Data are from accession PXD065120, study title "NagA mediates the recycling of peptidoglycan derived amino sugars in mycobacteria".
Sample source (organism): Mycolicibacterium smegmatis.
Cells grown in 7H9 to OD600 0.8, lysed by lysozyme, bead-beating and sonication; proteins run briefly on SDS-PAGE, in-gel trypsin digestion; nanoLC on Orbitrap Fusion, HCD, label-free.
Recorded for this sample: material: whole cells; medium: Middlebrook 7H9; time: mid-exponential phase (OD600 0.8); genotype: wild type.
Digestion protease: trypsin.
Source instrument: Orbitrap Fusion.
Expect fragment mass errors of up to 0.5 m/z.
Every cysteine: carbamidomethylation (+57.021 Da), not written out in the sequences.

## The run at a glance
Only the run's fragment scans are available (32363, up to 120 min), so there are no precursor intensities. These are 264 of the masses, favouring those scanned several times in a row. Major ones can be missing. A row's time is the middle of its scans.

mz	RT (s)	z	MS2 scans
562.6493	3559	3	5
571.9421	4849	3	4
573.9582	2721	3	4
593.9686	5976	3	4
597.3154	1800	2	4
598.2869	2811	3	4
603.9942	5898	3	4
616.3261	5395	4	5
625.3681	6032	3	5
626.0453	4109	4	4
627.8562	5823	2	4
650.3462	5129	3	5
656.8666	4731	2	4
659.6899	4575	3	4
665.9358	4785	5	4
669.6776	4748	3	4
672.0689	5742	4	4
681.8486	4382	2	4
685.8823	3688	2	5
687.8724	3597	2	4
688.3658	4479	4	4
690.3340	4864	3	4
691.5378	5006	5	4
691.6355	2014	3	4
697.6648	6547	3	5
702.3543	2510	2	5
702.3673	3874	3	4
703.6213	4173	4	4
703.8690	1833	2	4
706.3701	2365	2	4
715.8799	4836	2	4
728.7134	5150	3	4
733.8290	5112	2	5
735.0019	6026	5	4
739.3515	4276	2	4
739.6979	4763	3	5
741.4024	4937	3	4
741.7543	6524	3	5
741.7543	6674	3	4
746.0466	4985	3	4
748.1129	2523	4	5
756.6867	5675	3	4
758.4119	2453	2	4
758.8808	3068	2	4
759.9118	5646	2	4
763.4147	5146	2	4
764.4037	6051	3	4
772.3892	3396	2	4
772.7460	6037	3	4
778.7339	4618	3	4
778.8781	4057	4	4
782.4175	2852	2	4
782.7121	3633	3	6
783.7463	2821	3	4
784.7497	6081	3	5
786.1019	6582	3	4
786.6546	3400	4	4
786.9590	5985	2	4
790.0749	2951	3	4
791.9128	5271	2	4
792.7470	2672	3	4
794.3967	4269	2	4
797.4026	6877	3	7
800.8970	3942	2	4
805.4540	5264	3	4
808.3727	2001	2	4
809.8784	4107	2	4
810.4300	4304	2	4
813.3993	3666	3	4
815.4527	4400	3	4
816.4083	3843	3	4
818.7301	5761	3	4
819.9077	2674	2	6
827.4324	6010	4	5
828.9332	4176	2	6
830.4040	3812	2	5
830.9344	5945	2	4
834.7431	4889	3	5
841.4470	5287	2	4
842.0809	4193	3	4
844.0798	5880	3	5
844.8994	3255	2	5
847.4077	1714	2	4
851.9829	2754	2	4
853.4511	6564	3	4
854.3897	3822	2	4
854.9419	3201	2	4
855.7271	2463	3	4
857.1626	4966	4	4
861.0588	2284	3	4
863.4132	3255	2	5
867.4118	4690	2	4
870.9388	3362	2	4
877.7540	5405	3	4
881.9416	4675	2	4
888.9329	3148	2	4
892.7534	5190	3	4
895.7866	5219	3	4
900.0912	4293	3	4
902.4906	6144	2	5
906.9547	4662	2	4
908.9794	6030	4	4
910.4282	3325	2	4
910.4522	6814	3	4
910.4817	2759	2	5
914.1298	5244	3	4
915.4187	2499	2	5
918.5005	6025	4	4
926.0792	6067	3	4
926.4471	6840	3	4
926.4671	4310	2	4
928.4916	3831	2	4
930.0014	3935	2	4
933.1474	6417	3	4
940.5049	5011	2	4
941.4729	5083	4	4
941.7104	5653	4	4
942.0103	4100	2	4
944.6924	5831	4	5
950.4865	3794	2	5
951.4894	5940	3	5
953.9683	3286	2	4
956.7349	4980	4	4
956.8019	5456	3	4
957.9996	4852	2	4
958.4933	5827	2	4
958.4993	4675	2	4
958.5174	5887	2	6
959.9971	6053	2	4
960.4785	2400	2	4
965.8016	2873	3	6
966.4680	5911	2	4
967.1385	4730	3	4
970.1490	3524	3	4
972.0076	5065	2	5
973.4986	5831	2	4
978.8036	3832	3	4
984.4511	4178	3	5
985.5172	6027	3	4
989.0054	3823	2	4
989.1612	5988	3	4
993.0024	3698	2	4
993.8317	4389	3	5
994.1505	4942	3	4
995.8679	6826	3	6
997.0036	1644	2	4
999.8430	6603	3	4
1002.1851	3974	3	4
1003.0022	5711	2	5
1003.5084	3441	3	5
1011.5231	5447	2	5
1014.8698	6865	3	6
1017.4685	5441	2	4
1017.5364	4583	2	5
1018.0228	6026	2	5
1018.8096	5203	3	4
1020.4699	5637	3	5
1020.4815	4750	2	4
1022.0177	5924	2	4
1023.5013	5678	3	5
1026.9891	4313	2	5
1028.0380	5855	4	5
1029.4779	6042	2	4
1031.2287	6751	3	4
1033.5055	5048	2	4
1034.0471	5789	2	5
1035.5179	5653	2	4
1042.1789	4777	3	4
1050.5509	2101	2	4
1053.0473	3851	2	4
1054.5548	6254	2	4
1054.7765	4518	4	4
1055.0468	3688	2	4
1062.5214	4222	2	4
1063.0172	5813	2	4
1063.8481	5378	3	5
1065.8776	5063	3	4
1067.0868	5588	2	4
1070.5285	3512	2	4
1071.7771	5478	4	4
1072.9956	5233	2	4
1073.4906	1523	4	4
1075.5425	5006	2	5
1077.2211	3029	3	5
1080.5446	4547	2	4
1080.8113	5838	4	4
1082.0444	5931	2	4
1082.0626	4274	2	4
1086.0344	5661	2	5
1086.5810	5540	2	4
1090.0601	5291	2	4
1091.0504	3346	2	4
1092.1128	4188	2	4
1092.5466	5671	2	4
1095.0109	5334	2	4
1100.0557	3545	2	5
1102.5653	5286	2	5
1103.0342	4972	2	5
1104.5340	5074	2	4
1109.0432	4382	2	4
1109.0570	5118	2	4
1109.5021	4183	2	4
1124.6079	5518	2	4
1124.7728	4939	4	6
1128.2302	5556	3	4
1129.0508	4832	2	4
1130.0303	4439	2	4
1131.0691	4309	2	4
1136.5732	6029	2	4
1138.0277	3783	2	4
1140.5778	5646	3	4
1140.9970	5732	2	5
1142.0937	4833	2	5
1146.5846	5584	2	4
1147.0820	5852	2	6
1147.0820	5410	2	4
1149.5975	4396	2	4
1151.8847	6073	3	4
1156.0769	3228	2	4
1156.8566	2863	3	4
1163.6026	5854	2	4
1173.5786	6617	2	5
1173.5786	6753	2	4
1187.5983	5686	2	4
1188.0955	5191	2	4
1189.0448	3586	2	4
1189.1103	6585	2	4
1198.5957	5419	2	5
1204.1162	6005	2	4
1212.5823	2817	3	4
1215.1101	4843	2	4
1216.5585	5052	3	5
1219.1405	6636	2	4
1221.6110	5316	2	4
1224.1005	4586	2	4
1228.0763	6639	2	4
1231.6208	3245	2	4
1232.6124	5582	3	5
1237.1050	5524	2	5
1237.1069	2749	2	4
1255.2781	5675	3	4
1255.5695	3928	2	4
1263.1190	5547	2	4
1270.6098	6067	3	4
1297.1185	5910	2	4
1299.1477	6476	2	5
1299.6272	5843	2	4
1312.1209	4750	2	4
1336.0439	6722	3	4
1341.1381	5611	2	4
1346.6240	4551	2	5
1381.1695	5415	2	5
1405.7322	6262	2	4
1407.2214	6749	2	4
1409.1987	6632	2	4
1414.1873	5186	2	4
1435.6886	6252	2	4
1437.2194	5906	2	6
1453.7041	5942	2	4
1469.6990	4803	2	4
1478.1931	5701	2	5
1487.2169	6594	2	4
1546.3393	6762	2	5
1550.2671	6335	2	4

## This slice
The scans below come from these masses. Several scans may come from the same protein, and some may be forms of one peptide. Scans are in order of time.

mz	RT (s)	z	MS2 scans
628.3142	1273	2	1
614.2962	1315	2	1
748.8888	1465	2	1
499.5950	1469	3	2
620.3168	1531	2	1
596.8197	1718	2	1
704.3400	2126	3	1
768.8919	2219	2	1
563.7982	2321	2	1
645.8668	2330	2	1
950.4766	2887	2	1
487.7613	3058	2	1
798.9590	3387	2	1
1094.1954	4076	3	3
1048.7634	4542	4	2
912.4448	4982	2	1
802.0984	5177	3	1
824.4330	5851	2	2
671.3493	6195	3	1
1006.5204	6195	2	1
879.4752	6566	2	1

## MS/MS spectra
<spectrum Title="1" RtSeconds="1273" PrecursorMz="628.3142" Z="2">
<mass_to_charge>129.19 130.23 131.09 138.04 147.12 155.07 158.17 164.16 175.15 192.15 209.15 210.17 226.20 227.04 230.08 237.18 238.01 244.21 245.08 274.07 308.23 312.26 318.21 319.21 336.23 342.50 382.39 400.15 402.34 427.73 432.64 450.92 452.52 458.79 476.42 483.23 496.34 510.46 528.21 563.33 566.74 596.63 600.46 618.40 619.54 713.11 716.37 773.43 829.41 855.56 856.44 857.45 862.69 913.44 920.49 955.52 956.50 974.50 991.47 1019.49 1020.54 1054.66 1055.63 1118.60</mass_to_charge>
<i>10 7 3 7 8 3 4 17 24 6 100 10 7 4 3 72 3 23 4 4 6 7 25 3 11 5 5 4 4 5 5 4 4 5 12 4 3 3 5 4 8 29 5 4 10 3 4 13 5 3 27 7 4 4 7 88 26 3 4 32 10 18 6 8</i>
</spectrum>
Peaks accounted for:
| m/z | ion |
|---|---|
| 175.15 | y1 |
| 716.37 | y6 |
| 773.43 | y7 |
| 920.49 | y8 |
| 1019.49 | y9 |
| 510.46 | y9++ |
| 1118.60 | y10 |
| 237.18 | b2 |
| 336.23 | b3 |
| 483.23 | b4 |
| 158.17 | y1-NH3 |
| 318.21 | b3-H2O |
| 209.15 | a2 |
| 308.23 | a3 |
| 619.54 | p-H2O++ |
| 1020.54 | y9 isotope |
Sequence: HVVM[+15.9949]GANQIDR
Reliability: near certain, 99%
Could also be: none in contention
From: Coenzyme A transferase, subunit B (MSMEG_6003, A0R4Z1)

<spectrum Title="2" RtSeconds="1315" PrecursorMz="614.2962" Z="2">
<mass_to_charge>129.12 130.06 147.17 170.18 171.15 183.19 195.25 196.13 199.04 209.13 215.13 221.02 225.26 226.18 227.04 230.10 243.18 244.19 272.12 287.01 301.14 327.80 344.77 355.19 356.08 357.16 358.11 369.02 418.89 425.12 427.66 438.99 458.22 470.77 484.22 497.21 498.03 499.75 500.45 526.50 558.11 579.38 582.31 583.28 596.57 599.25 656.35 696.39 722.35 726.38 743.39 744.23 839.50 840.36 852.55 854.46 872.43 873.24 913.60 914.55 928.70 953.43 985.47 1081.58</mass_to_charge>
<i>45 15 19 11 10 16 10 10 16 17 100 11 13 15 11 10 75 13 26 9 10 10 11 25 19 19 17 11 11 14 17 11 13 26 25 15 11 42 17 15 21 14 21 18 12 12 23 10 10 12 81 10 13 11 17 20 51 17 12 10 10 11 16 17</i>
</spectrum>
Peaks accounted for:
| m/z | ion |
|---|---|
| 147.17 | y1 |
| 355.19 | y3 |
| 484.22 | y4 |
| 599.25 | y5 |
| 656.35 | y6 |
| 743.39 | y7 |
| 872.43 | y8 |
| 985.47 | y9 |
| 243.18 | b2 |
| 129.12 | y1-H2O |
| 582.31 | y5-NH3 |
| 225.26 | b2-H2O |
| 215.13 | a2 |
| 726.38 | b7-H2O or y7-NH3 |
| 1081.58 | b10 or y10-NH3 |
| 744.23 | y7 isotope |
| 873.24 | y8 isotope |
Sequence: ELIESGDEHAK
Reliability: near certain, 99%
Could also be: none in contention
From: Acetate kinase (ackA, A0QQK1)

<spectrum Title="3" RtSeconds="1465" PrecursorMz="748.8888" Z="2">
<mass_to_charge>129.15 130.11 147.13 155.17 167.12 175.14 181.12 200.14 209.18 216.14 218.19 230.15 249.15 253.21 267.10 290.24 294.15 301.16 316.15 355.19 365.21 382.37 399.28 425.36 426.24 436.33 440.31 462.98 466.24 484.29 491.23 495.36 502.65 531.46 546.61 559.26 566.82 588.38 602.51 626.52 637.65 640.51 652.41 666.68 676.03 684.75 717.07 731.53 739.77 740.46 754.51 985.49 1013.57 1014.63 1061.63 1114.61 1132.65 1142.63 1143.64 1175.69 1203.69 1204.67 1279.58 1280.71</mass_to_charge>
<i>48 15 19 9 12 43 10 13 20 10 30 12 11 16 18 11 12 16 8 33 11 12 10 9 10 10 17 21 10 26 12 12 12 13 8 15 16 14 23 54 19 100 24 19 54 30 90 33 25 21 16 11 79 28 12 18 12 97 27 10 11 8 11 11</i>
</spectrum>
Relative to scan 2, the neutral mass is about 269.19 Da heavier. The peaks in common include scan 2's y1, y3, y4 and y9.
Peaks accounted for:
| m/z | ion |
|---|---|
| 147.13 | y1 |
| 218.19 | y2 |
| 355.19 | y3 |
| 484.29 | y4 |
| 985.49 | y9 |
| 399.28 | b3 |
| 754.51 | b6 |
| 1013.57 | b9 |
| 1142.63 | b10 |
| 1279.58 | b11 |
| 640.51 | b11++ |
| 676.03 | b12++ |
| 129.15 | y1-H2O |
| 200.14 | y2-H2O |
| 466.24 | y4-H2O |
| 253.21 | b2-NH3 |
| 495.36 | b4-NH3 |
| 1114.61 | a10 |
| 739.77 | p-H2O++ |
| 1014.63 | b9 isotope |
| 1143.64 | b10 isotope |
| 1280.71 | b11 isotope |
Sequence: LRELIESGDEHAK
Reliability: near certain, 99%
Could also be: none in contention
From: Acetate kinase (ackA, A0QQK1)

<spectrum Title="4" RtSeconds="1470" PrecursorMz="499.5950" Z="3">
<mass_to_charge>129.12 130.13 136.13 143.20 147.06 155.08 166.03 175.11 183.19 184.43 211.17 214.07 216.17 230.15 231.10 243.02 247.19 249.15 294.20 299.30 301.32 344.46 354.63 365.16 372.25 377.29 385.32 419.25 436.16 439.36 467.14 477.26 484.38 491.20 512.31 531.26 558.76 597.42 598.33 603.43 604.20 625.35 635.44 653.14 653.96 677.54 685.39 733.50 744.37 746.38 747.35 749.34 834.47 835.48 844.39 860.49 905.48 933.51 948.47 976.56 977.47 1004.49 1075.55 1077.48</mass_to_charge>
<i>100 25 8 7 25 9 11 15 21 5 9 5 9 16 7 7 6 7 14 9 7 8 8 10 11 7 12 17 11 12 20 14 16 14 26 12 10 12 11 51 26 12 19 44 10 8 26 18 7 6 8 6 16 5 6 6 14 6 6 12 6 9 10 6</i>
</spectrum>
Peaks accounted for:
| m/z | ion |
|---|---|
| 147.06 | y1 |
| 372.25 | y7++ |
| 512.31 | b4 |
| 625.35 | b5 |
| 129.12 | y1-H2O |
| 467.14 | y4-NH3 |
| 597.42 | a5 |
| 484.38 | y4 or y9-H2O++ |
Sequence: LRELIESGDEHAK
Reliability: very likely, 90%
Could also be: none in contention
From: Acetate kinase (ackA, A0QQK1)

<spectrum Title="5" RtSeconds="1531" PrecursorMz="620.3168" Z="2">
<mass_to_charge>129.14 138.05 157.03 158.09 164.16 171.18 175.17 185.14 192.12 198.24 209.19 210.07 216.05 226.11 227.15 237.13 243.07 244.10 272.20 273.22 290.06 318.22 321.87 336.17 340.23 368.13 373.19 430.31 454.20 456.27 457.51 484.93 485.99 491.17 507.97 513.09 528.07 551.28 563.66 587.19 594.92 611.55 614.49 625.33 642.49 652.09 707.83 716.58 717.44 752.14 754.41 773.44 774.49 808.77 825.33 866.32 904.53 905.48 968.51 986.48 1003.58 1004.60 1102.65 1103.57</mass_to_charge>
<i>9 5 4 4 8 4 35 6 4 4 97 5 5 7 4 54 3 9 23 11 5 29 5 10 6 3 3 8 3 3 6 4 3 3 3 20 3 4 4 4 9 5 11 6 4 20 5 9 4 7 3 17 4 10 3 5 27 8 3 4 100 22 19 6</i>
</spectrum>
Compared with scan 1, this peptide measures about 15.99 Da lighter. The peaks in common include scan 1's b2, b3, y1, y6 and y7. Shifted by that mass: that scan's y8 to 904.53, y9 to 1003.58, y10 to 1102.65.
Peaks accounted for:
| m/z | ion |
|---|---|
| 175.17 | y1 |
| 290.06 | y2 |
| 716.58 | y6 |
| 773.44 | y7 |
| 904.53 | y8 |
| 1003.58 | y9 |
| 1102.65 | y10 |
| 237.13 | b2 |
| 336.17 | b3 |
| 158.09 | y1-NH3 |
| 272.20 | y2-H2O |
| 986.48 | y9-NH3 |
| 318.22 | b3-H2O |
| 209.19 | a2 |
| 611.55 | p-H2O++ |
| 717.44 | y6 isotope |
| 774.49 | y7 isotope |
| 905.48 | y8 isotope |
| 1004.60 | y9 isotope |
| 1103.57 | y10 isotope |
Sequence: HVVMGANQIDR
Reliability: near certain, 99%
Could also be: none in contention
From: Coenzyme A transferase, subunit B (MSMEG_6003, A0R4Z1)

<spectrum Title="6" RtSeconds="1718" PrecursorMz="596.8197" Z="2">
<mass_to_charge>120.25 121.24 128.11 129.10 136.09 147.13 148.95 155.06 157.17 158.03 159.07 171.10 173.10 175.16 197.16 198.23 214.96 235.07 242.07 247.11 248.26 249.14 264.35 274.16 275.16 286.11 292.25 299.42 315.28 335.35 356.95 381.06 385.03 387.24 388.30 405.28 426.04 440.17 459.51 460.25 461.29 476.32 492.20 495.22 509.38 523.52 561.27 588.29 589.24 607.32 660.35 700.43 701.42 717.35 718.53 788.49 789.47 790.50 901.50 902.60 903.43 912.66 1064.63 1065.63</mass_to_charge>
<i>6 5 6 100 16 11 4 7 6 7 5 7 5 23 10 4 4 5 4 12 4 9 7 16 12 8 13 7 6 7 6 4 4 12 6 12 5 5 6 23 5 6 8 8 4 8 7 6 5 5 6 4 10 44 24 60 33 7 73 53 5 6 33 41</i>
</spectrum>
Peaks accounted for:
| m/z | ion |
|---|---|
| 175.16 | y1 |
| 460.25 | y4 |
| 660.35 | y6 |
| 717.35 | y7 |
| 788.49 | y8 |
| 901.50 | y9 |
| 1064.63 | y10 |
| 292.25 | b2 |
| 405.28 | b3 |
| 476.32 | b4 |
| 157.17 | y1-H2O |
| 158.03 | y1-NH3 |
| 700.43 | y7-NH3 |
| 274.16 | b2-H2O |
| 387.24 | b3-H2O |
| 264.35 | a2 |
| 136.09 | imm Y |
| 461.29 | y4 isotope |
| 718.53 | y7 isotope |
| 789.47 | y8 isotope |
| 902.60 | y9 isotope |
Sequence: KYLAGAEGLDR
Reliability: near certain, 99%
Could also be: none in contention
From: EvbL (MSMEG_6750, A0R720)

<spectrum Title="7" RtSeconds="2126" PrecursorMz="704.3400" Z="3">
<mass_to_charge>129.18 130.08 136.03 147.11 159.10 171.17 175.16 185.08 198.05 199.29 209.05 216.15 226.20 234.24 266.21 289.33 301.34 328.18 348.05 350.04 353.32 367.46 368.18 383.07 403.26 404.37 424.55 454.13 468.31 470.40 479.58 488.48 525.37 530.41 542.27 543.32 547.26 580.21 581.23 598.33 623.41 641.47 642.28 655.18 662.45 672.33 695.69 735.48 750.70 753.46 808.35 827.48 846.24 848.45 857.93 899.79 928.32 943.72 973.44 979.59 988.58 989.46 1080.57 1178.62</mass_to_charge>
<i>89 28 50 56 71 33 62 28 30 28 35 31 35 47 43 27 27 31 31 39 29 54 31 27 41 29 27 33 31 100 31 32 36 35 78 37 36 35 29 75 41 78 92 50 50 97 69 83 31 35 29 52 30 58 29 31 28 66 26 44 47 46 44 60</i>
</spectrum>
Peaks accounted for:
| m/z | ion |
|---|---|
| 147.11 | y1 |
| 234.24 | y2 |
| 542.27 | y5 |
| 641.47 | y6 |
| 827.48 | y7 |
| 1178.62 | y10 |
| 857.93 | y15++ |
| 943.72 | y17++ |
| 226.20 | b3 |
| 353.32 | y3-H2O |
| 973.44 | y8-NH3 |
| 198.05 | a3 |
| 129.18 | b2 or y1-H2O |
| 136.03 | imm Y |
| 159.10 | imm W |
| 543.32 | y5 isotope |
Sequence: GAPGNTINHATSYWVGNHSK
Reliability: near certain, 99%
Could also be: none in contention
From: Coenzyme A transferase, subunit B (MSMEG_6003, A0R4Z1)

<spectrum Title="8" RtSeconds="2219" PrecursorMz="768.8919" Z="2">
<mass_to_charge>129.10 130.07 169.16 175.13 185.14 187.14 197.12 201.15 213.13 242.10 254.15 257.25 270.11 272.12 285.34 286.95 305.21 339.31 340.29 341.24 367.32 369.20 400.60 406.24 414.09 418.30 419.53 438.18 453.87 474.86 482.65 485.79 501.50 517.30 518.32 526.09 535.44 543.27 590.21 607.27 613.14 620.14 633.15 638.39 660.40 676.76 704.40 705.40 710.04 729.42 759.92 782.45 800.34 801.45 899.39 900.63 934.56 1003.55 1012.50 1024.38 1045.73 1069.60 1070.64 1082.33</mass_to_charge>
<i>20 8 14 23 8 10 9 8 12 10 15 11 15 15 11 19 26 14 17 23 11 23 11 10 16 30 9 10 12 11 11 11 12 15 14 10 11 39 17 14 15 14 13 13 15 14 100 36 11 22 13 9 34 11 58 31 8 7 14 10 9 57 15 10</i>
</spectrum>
Peaks accounted for:
| m/z | ion |
|---|---|
| 175.13 | y1 |
| 543.27 | y5 |
| 729.42 | y7 |
| 800.34 | y8 |
| 899.39 | y9 |
| 1012.50 | y10 |
| 1069.60 | y11 |
| 535.44 | y11++ |
| 272.12 | b3 |
| 369.20 | b4 |
| 638.39 | b7 |
| 254.15 | b3-H2O |
| 129.10 | a2 |
| 341.24 | a4 |
| 759.92 | p-H2O++ |
| 801.45 | y8 isotope |
| 1070.64 | y11 isotope |
Sequence: VGDPVGIVAADGSSHR
Reliability: near certain, 99%
Could also be: none in contention
From: Conserved hypothetical proline rich protein (MSMEI_4248, I7GDB0)

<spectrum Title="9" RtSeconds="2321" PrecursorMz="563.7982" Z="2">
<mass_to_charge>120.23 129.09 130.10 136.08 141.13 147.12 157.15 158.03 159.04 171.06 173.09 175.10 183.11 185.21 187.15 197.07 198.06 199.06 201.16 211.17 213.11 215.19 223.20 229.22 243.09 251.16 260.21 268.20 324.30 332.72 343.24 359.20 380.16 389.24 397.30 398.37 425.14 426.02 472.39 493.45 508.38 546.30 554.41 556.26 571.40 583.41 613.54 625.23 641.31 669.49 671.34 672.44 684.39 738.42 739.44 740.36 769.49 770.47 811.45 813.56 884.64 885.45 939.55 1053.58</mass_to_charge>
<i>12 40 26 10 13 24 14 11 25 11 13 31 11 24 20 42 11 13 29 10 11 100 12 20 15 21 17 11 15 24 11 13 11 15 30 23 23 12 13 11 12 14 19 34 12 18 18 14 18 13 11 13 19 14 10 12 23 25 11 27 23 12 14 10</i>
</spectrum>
Peaks accounted for:
| m/z | ion |
|---|---|
| 147.12 | y1 |
| 260.21 | y2 |
| 397.30 | y3 |
| 583.41 | y4 |
| 684.39 | y5 |
| 813.56 | y6 |
| 884.64 | y7 |
| 243.09 | b2 |
| 129.09 | y1-H2O |
| 215.19 | a2 |
| 159.04 | imm W |
| 885.45 | y7 isotope |
Sequence: ELAETWHIK
Reliability: near certain, 99%
Could also be: none in contention
From: Acetate kinase (ackA, A0QQK1)

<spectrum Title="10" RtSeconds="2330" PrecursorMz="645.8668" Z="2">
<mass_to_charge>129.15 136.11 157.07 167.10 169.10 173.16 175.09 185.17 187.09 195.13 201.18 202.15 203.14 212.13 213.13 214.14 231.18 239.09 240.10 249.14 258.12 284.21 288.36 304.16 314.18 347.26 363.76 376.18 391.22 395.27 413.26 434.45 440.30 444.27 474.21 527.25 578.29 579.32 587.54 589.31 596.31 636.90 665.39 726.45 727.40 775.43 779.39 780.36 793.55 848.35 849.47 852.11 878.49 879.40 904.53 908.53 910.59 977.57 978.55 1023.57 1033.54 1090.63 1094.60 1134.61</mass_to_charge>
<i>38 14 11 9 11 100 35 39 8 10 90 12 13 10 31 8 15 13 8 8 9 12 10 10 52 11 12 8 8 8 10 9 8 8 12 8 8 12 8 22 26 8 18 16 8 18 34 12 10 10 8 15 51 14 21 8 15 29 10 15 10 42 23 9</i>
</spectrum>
Peaks accounted for:
| m/z | ion |
|---|---|
| 347.26 | y3 |
| 578.29 | y6 |
| 665.39 | y7 |
| 779.39 | y8 |
| 878.49 | y9 |
| 977.57 | y10 |
| 1090.63 | y11 |
| 201.18 | b2 |
| 314.18 | b3 |
| 413.26 | b4 |
| 129.15 | y1-H2O |
| 395.27 | b4-H2O |
| 173.16 | a2 |
| 636.90 | p-H2O++ |
| 780.36 | y8 isotope |
| 879.40 | y9 isotope |
| 978.55 | y10 isotope |
Sequence: TVLVVNSGSSSLK
Reliability: near certain, 99%
Could also be: none in contention
From: Acetate kinase (ackA, A0QQK1)

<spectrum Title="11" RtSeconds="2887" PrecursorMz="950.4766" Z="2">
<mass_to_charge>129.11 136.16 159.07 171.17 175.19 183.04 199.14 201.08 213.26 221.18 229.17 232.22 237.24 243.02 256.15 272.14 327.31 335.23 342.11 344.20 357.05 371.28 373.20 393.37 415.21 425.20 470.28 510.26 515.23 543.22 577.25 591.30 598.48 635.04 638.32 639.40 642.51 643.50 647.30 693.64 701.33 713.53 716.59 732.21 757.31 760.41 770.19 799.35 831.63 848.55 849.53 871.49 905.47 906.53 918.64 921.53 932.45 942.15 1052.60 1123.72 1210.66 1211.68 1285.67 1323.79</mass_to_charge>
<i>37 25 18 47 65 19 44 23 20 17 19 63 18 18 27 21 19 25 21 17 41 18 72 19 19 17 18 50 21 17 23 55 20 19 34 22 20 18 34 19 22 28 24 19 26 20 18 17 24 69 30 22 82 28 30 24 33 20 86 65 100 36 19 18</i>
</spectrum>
Peaks accounted for:
| m/z | ion |
|---|---|
| 175.19 | y1 |
| 373.20 | y3 |
| 510.26 | y4 |
| 638.32 | y5 |
| 848.55 | y7 |
| 905.47 | y8 |
| 1052.60 | y9 |
| 1123.72 | y10 |
| 1210.66 | y11 |
| 1323.79 | y12 |
| 221.18 | b2 |
| 335.23 | b3 |
| 577.25 | b5 |
| 760.41 | b7-NH3 |
| 849.53 | y7 isotope |
| 906.53 | y8 isotope |
| 1211.68 | y11 isotope |
Sequence: YGNQNLSAFGPLQHPTR
Reliability: near certain, 99%
Could also be: none in contention
From: Coenzyme A transferase, subunit B (MSMEG_6003, A0R4Z1)

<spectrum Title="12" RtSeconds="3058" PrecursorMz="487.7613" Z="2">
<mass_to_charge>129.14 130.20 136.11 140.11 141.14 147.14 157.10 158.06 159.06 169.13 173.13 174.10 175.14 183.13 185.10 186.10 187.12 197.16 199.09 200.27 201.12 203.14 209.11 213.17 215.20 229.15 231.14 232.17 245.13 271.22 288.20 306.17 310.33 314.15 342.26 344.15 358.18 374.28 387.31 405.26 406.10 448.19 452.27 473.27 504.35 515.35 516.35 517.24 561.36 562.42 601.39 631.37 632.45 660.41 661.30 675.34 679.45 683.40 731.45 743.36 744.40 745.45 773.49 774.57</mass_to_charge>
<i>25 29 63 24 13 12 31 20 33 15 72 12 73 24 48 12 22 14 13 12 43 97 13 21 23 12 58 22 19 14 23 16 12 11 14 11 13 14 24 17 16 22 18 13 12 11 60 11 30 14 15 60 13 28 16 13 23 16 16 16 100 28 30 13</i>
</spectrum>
Peaks accounted for:
| m/z | ion |
|---|---|
| 175.14 | y1 |
| 288.20 | y2 |
| 387.31 | y3 |
| 516.35 | y4 |
| 631.37 | y5 |
| 744.40 | y6 |
| 231.14 | b2 |
| 344.15 | b3 |
| 157.10 | y1-H2O |
| 271.22 | y2-NH3 |
| 213.17 | b2-H2O |
| 203.14 | a2 |
| 517.24 | y4 isotope |
| 632.45 | y5 isotope |
| 745.45 | y6 isotope |
Sequence: TELDEVLR
Reliability: near certain, 99%
Could also be: none in contention
From: Conserved hypothetical proline rich protein (MSMEI_4248, I7GDB0)

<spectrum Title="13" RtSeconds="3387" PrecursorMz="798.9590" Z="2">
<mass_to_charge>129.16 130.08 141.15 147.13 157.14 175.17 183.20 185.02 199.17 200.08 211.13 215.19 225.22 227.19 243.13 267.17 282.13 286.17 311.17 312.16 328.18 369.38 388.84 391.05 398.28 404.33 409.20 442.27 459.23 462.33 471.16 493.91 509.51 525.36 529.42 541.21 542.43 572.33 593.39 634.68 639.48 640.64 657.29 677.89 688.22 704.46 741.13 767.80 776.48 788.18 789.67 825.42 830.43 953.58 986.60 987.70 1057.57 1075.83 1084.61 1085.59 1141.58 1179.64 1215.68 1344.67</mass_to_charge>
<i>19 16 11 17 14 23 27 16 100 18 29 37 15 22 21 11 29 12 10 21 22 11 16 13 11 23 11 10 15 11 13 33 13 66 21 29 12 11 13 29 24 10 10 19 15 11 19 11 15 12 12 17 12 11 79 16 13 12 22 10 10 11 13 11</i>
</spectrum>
Peaks accounted for:
| m/z | ion |
|---|---|
| 147.13 | y1 |
| 525.36 | y5 |
| 639.48 | y6 |
| 776.48 | y7 |
| 388.84 | y7++ |
| 986.60 | y9 |
| 493.91 | y9++ |
| 1057.57 | y10 |
| 529.42 | y10++ |
| 634.68 | y12++ |
| 677.89 | y13++ |
| 243.13 | b2 |
| 129.16 | y1-H2O |
| 225.22 | b2-H2O |
| 312.16 | b3-H2O |
| 409.20 | b4-H2O |
| 593.39 | b6-H2O |
| 215.19 | a2 |
| 640.64 | y6 isotope |
| 987.70 | y9 isotope |
Sequence: ELSPLAPLHNPPAIK
Reliability: near certain, 99%
Could also be: none in contention
From: Acetate kinase (ackA, A0QQK1)

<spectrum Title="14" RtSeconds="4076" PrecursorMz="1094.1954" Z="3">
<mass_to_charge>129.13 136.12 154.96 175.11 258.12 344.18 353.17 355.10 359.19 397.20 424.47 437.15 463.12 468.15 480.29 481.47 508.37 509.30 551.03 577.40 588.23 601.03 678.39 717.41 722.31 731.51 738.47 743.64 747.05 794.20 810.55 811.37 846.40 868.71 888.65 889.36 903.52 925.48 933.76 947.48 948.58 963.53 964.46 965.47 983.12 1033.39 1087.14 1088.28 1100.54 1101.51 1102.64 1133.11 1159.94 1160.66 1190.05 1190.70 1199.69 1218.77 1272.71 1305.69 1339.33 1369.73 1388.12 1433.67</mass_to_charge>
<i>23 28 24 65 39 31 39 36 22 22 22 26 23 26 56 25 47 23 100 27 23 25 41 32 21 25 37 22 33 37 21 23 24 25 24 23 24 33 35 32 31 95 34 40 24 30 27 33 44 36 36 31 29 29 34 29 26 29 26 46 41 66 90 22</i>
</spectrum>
Peaks accounted for:
| m/z | ion |
|---|---|
| 175.11 | y1 |
| 678.39 | y6 |
| 397.20 | y7++ |
| 963.53 | y9 |
| 1100.54 | y10 |
| 551.03 | y10++ |
| 1199.69 | y11 |
| 738.47 | y13++ |
| 925.48 | y26+++ |
| 258.12 | b3 |
| 508.37 | b5 |
| 1218.77 | b12 |
| 903.52 | b18++ |
| 1159.94 | b22++ |
| 868.71 | b25+++ |
| 1388.12 | b27++ |
| 359.19 | y3-H2O |
| 1087.14 | y20-H2O++ |
| 743.64 | b15-H2O++ |
| 1190.70 | a12 |
| 577.40 | y5 or a6 |
| 889.36 | y16++ or y8-NH3 |
| 1088.28 | p-H2O+++ |
| 964.46 | y9 isotope |
| 1101.51 | y10 isotope |
Sequence: AVSLHPGIEADQVADNTSFEVHGLDTAETTR
Reliability: very likely, 90%
Could also be: none in contention
From: Coenzyme A transferase, subunit B (MSMEG_6003, A0R4Z1)

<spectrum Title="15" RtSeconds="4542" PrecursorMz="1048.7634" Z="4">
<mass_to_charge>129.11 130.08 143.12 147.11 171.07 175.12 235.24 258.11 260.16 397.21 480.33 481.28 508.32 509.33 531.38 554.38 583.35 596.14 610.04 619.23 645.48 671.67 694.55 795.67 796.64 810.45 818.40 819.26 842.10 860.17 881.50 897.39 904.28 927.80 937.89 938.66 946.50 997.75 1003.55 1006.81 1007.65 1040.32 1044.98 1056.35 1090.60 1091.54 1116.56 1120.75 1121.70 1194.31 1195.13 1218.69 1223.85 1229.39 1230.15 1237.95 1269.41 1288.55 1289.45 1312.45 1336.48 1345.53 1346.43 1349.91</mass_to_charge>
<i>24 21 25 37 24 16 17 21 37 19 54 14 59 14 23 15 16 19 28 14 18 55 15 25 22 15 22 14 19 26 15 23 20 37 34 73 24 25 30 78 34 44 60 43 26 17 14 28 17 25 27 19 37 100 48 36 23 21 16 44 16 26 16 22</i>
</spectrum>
Compared with scan 14, the neutral mass is about 911.46 Da heavier. Shared peaks include scan 14's b3, b5 and b12. Moved by the same mass, divided by the ion's charge: scan 14's y10++ to 1006.81 (y18++ here), y13++ to 1194.31 (y21++ here).
Peaks accounted for:
| m/z | ion |
|---|---|
| 147.11 | y1 |
| 260.16 | y2 |
| 795.67 | y14++ |
| 937.89 | y17++ |
| 1006.81 | y18++ |
| 1056.35 | y19++ |
| 1120.75 | y20++ |
| 1194.31 | y21++ |
| 1237.95 | y22++ |
| 1345.53 | y24++ |
| 897.39 | y24+++ |
| 1312.45 | y36+++ |
| 171.07 | b2 |
| 258.11 | b3 |
| 508.32 | b5 |
| 1090.60 | b11 |
| 1218.69 | b12 |
| 610.04 | b12++ |
| 860.17 | b17++ |
| 129.11 | y1-H2O |
| 143.12 | a2 |
| 1288.55 | y11 or y23++ |
| 509.33 | b5 isotope |
| 1091.54 | b11 isotope |
Sequence: AVSLHPGIEADQVADNTSFEVHGLDTAETTRLPSEDELK
Reliability: near certain, 99%
Could also be: none in contention
From: Coenzyme A transferase, subunit B (MSMEG_6003, A0R4Z1)

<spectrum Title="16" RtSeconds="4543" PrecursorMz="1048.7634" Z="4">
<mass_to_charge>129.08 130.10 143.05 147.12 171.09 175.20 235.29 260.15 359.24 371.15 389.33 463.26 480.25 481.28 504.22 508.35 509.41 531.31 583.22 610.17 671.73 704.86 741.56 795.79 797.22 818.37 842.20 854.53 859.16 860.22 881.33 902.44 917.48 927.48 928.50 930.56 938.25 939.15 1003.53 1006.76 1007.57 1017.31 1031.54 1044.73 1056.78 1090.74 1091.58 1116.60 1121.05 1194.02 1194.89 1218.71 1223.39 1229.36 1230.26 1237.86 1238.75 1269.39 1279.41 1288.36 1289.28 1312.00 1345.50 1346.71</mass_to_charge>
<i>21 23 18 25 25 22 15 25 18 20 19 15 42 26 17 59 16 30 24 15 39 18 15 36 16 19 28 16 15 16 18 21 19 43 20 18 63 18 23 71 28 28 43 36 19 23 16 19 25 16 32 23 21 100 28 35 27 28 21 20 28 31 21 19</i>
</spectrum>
Same precursor as scan 15 and at about the same time. Recurring here: scan 15's y1, y2, y17++, y18++, y20++, y21++, y22++ and y24++.
Peaks accounted for:
| m/z | ion |
|---|---|
| 147.12 | y1 |
| 260.15 | y2 |
| 389.33 | y3 |
| 504.22 | y4 |
| 930.56 | y8 |
| 938.25 | y17++ |
| 1006.76 | y18++ |
| 1121.05 | y20++ |
| 1194.02 | y21++ |
| 1237.86 | y22++ |
| 1288.36 | y23++ |
| 1345.50 | y24++ |
| 171.09 | b2 |
| 371.15 | b4 |
| 508.35 | b5 |
| 1218.71 | b12 |
| 860.22 | b17++ |
| 902.44 | b26+++ |
| 1312.00 | b37+++ |
| 129.08 | y1-H2O |
| 143.05 | a2 |
| 1090.74 | b11 or b21++ |
| 509.41 | b5 isotope |
Sequence: AVSLHPGIEADQVADNTSFEVHGLDTAETTRLPSEDELK
Reliability: near certain, 99%
Could also be: none in contention
From: Coenzyme A transferase, subunit B (MSMEG_6003, A0R4Z1)

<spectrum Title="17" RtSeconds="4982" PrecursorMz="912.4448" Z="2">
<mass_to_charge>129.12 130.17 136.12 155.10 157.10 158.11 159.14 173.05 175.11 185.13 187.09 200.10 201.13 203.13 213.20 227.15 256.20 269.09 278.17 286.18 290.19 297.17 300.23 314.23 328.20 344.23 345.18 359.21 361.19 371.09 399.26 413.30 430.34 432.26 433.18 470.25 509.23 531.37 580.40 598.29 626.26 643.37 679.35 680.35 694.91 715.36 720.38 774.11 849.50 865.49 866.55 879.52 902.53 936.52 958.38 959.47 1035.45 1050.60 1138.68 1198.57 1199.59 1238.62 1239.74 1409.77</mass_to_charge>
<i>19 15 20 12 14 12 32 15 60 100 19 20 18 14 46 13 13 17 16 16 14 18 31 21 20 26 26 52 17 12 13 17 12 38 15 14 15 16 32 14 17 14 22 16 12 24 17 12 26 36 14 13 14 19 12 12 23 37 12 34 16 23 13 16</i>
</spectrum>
Peaks accounted for:
| m/z | ion |
|---|---|
| 175.11 | y1 |
| 720.38 | y7 |
| 849.50 | y8 |
| 1035.45 | y9 |
| 1198.57 | y10 |
| 129.12 | b2 |
| 200.10 | b3 |
| 328.20 | b5 |
| 399.26 | b6 |
| 626.26 | b8 |
| 157.10 | y1-H2O |
| 361.19 | y3-H2O |
| 432.26 | y4-H2O |
| 509.23 | b7-H2O |
| 958.38 | b10-NH3 |
| 300.23 | a5 |
| 598.29 | a8 |
| 136.12 | imm Y |
| 159.14 | imm W |
| 1199.59 | y10 isotope |
Sequence: GAAGAAQVYWEQAAAFGR
Reliability: near certain, 99%
Could also be: none in contention
From: EvbL (MSMEG_6750, A0R720)

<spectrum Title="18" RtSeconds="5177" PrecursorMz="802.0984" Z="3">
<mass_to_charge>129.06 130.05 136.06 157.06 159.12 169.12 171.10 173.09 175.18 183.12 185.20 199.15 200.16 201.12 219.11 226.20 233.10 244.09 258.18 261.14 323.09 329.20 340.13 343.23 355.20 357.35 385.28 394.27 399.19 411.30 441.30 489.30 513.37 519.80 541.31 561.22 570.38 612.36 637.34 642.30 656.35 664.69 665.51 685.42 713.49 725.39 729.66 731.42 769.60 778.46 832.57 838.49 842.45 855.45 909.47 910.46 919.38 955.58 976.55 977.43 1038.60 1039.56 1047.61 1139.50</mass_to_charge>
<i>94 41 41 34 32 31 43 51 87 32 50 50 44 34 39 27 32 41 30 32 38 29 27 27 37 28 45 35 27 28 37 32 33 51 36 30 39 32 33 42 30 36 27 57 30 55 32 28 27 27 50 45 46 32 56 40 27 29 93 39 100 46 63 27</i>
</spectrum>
Peaks accounted for:
| m/z | ion |
|---|---|
| 261.14 | y2 |
| 642.30 | y5 |
| 713.49 | y6 |
| 357.35 | y6++ |
| 842.45 | y7 |
| 1038.60 | y9 |
| 1139.50 | y10 |
| 731.42 | y20+++ |
| 612.36 | b6 |
| 725.39 | b7 |
| 838.49 | b8 |
| 909.47 | b9 |
| 910.46 | b9 isotope |
| 1039.56 | y9 isotope |
Sequence: GGVHFNLLALSGVTPVEAHMLNK
Reliability: very likely, 90%
Could also be: none in contention
From: EvbL (MSMEG_6750, A0R720)

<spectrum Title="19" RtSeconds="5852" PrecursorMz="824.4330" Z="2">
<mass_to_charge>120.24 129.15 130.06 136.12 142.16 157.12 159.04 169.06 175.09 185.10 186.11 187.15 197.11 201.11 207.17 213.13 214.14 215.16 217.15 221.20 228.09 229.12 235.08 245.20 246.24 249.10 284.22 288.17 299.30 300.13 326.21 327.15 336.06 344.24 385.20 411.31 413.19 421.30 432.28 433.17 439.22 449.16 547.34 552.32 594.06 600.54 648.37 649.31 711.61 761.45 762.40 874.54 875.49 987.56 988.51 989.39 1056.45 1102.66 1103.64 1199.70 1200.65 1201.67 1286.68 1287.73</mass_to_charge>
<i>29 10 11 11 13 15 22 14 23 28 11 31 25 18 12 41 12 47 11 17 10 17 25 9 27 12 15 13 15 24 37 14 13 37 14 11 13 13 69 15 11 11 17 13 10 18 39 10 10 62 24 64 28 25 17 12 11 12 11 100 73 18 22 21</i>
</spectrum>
Peaks accounted for:
| m/z | ion |
|---|---|
| 175.09 | y1 |
| 246.24 | y2 |
| 432.28 | y4 |
| 547.34 | y5 |
| 648.37 | y6 |
| 761.45 | y7 |
| 874.54 | y8 |
| 987.56 | y9 |
| 1102.66 | y10 |
| 1199.70 | y11 |
| 600.54 | y11++ |
| 1286.68 | y12 |
| 215.16 | b2 |
| 449.16 | b4 |
| 157.12 | y1-H2O |
| 197.11 | b2-H2O |
| 344.24 | b3-H2O |
| 187.15 | a2 |
| 421.30 | a4 |
| 120.24 | imm F |
| 433.17 | y4 isotope |
| 649.31 | y6 isotope |
| 762.40 | y7 isotope |
| 875.49 | y8 isotope |
| 988.51 | y9 isotope |
| 1200.65 | y11 isotope |
| 1287.73 | y12 isotope |
Sequence: LTFSPDILLTDGEAR
Reliability: near certain, 99%
Could also be: none in contention
From: Coenzyme A transferase, subunit B (MSMEG_6003, A0R4Z1)

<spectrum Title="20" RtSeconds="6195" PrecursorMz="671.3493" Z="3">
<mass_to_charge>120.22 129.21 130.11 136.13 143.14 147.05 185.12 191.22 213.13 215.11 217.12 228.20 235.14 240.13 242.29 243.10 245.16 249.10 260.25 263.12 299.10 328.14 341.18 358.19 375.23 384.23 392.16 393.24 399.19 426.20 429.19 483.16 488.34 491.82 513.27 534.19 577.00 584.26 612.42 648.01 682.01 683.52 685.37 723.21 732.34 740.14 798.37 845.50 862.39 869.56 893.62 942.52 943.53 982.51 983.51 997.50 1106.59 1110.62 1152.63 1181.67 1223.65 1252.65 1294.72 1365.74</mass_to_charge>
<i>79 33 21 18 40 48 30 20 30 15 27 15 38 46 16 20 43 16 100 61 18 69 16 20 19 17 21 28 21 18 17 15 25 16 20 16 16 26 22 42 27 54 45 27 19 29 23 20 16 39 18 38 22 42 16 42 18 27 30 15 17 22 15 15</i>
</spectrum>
Peaks accounted for:
| m/z | ion |
|---|---|
| 147.05 | y1 |
| 260.25 | y2 |
| 375.23 | y3 |
| 488.34 | y4 |
| 732.34 | y6 |
| 845.50 | y7 |
| 982.51 | y8 |
| 491.82 | y8++ |
| 1152.63 | y10 |
| 577.00 | y10++ |
| 1223.65 | y11 |
| 612.42 | y11++ |
| 1294.72 | y12 |
| 648.01 | y12++ |
| 1365.74 | y13 |
| 683.52 | y13++ |
| 740.14 | y14++ |
| 862.39 | y16++ |
| 143.14 | b2 |
| 534.19 | b5 |
| 584.26 | b12++ |
| 242.29 | y2-H2O |
| 243.10 | y2-NH3 |
| 358.19 | y3-NH3 |
| 120.22 | imm F |
| 983.51 | y8 isotope |
Sequence: AAFDELAAAGLHLEDLDLK
Reliability: near certain, 99%
Could also be: none in contention
From: Acetate kinase (ackA, A0QQK1)

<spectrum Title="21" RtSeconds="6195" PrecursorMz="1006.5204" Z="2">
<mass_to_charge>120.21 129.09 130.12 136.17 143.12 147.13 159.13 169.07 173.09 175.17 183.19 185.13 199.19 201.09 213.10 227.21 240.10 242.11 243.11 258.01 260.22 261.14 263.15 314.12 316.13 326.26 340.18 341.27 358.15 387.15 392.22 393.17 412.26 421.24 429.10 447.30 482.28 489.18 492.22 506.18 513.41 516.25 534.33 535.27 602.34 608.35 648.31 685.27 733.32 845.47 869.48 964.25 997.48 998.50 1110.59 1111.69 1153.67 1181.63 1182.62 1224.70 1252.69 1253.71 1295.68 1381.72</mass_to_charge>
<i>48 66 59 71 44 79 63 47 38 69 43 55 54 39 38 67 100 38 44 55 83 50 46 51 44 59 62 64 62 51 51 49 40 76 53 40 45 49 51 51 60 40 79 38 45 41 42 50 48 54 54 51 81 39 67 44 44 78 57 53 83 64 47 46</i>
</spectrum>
Same neutral mass as scan 20, in a different charge state and at about the same time. Shared peaks include scan 20's b2, b5, y1, y2 and y7.
Peaks accounted for:
| m/z | ion |
|---|---|
| 147.13 | y1 |
| 260.22 | y2 |
| 845.47 | y7 |
| 143.12 | b2 |
| 534.33 | b5 |
| 129.09 | y1-H2O |
| 242.11 | y2-H2O |
| 387.15 | b4-H2O |
| 516.25 | b5-H2O |
| 997.48 | p-H2O++ |
| 120.21 | imm F |
| 535.27 | b5 isotope |
Sequence: AAFDELAAAGLHLEDLDLK
Reliability: very likely, 90%
Could also be: none in contention
From: Acetate kinase (ackA, A0QQK1)

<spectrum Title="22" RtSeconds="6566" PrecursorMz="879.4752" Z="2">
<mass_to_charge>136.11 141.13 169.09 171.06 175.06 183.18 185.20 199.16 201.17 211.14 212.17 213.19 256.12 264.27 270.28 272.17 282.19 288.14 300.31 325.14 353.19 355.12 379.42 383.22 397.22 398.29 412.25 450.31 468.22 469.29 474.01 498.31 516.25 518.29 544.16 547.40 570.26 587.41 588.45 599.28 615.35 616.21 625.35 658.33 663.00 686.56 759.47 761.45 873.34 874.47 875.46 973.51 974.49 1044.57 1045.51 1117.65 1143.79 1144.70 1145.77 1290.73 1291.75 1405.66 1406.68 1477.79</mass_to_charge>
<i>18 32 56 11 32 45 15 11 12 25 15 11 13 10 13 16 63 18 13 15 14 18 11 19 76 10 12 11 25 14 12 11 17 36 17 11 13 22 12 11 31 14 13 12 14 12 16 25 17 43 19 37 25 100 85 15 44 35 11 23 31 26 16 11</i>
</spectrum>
Peaks accounted for:
| m/z | ion |
|---|---|
| 175.06 | y1 |
| 518.29 | y4 |
| 761.45 | y6 |
| 874.47 | y7 |
| 973.51 | y8 |
| 1044.57 | y9 |
| 1143.79 | y10 |
| 1290.73 | y11 |
| 1405.66 | y12 |
| 169.09 | b2 |
| 282.19 | b3 |
| 353.19 | b4 |
| 468.22 | b5 |
| 615.35 | b6 |
| 264.27 | b3-H2O |
| 450.31 | b5-H2O |
| 141.13 | a2 |
| 325.14 | a4 |
| 587.41 | a6 |
| 616.21 | b6 isotope |
| 875.46 | y7 isotope |
| 974.49 | y8 isotope |
| 1144.70 | y10 isotope |
| 1406.68 | y12 isotope |
Sequence: APLADFVAVLQDTLER
Reliability: near certain, 99%
Could also be: none in contention
From: Conserved hypothetical proline rich protein (MSMEI_4248, I7GDB0)

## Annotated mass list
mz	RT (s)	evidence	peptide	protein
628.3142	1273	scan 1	HVVM[+15.9949]GANQIDR	Coenzyme A transferase, subunit B (A0R4Z1)
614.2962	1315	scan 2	ELIESGDEHAK	ackA
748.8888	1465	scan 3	LRELIESGDEHAK	ackA
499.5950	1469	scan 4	LRELIESGDEHAK	ackA
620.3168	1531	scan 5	HVVMGANQIDR	Coenzyme A transferase, subunit B (A0R4Z1)
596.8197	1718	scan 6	KYLAGAEGLDR	EvbL (A0R720)
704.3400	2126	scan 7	GAPGNTINHATSYWVGNHSK	Coenzyme A transferase, subunit B (A0R4Z1)
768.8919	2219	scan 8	VGDPVGIVAADGSSHR	Conserved hypothetical proline rich protein (I7GDB0)
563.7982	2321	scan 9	ELAETWHIK	ackA
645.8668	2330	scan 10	TVLVVNSGSSSLK	ackA
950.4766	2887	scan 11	YGNQNLSAFGPLQHPTR	Coenzyme A transferase, subunit B (A0R4Z1)
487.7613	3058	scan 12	TELDEVLR	Conserved hypothetical proline rich protein (I7GDB0)
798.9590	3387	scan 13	ELSPLAPLHNPPAIK	ackA
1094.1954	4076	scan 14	AVSLHPGIEADQVADNTSFEVHGLDTAETTR	Coenzyme A transferase, subunit B (A0R4Z1)
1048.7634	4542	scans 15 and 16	AVSLHPGIEADQVADNTSFEVHGLDTAETTRLPSEDELK	Coenzyme A transferase, subunit B (A0R4Z1)
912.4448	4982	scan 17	GAAGAAQVYWEQAAAFGR	EvbL (A0R720)
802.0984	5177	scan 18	GGVHFNLLALSGVTPVEAHMLNK	EvbL (A0R720)
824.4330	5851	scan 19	LTFSPDILLTDGEAR	Coenzyme A transferase, subunit B (A0R4Z1)
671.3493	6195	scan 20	AAFDELAAAGLHLEDLDLK	ackA
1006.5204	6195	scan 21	AAFDELAAAGLHLEDLDLK	ackA
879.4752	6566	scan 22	APLADFVAVLQDTLER	Conserved hypothetical proline rich protein (I7GDB0)

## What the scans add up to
- Scans 1, 5, 7, 11, 14, 15, 16 and 19: 6 peptides of Coenzyme A transferase, subunit B (MSMEG_6003, A0R4Z1). These scans cover residues 42-56, 89-116, 123-142 and 193-231 of its 249 residues.
- Scans 2, 3, 4, 9, 10, 13, 20 and 21: 6 peptides of Acetate kinase (ackA, A0QQK1). These scans cover residues 2-14, 48-66, 95-109, 147-155 and 266-278 of its 376 residues.
- Scans 6, 17 and 18: 3 peptides of EvbL (MSMEG_6750, A0R720). These scans cover residues 103-131 and 179-201 of its 269 residues.
- Scans 8, 12 and 22: 3 peptides of Conserved hypothetical proline rich protein (MSMEI_4248, I7GDB0). These scans cover residues 63-78 and 259-282 of its 592 residues.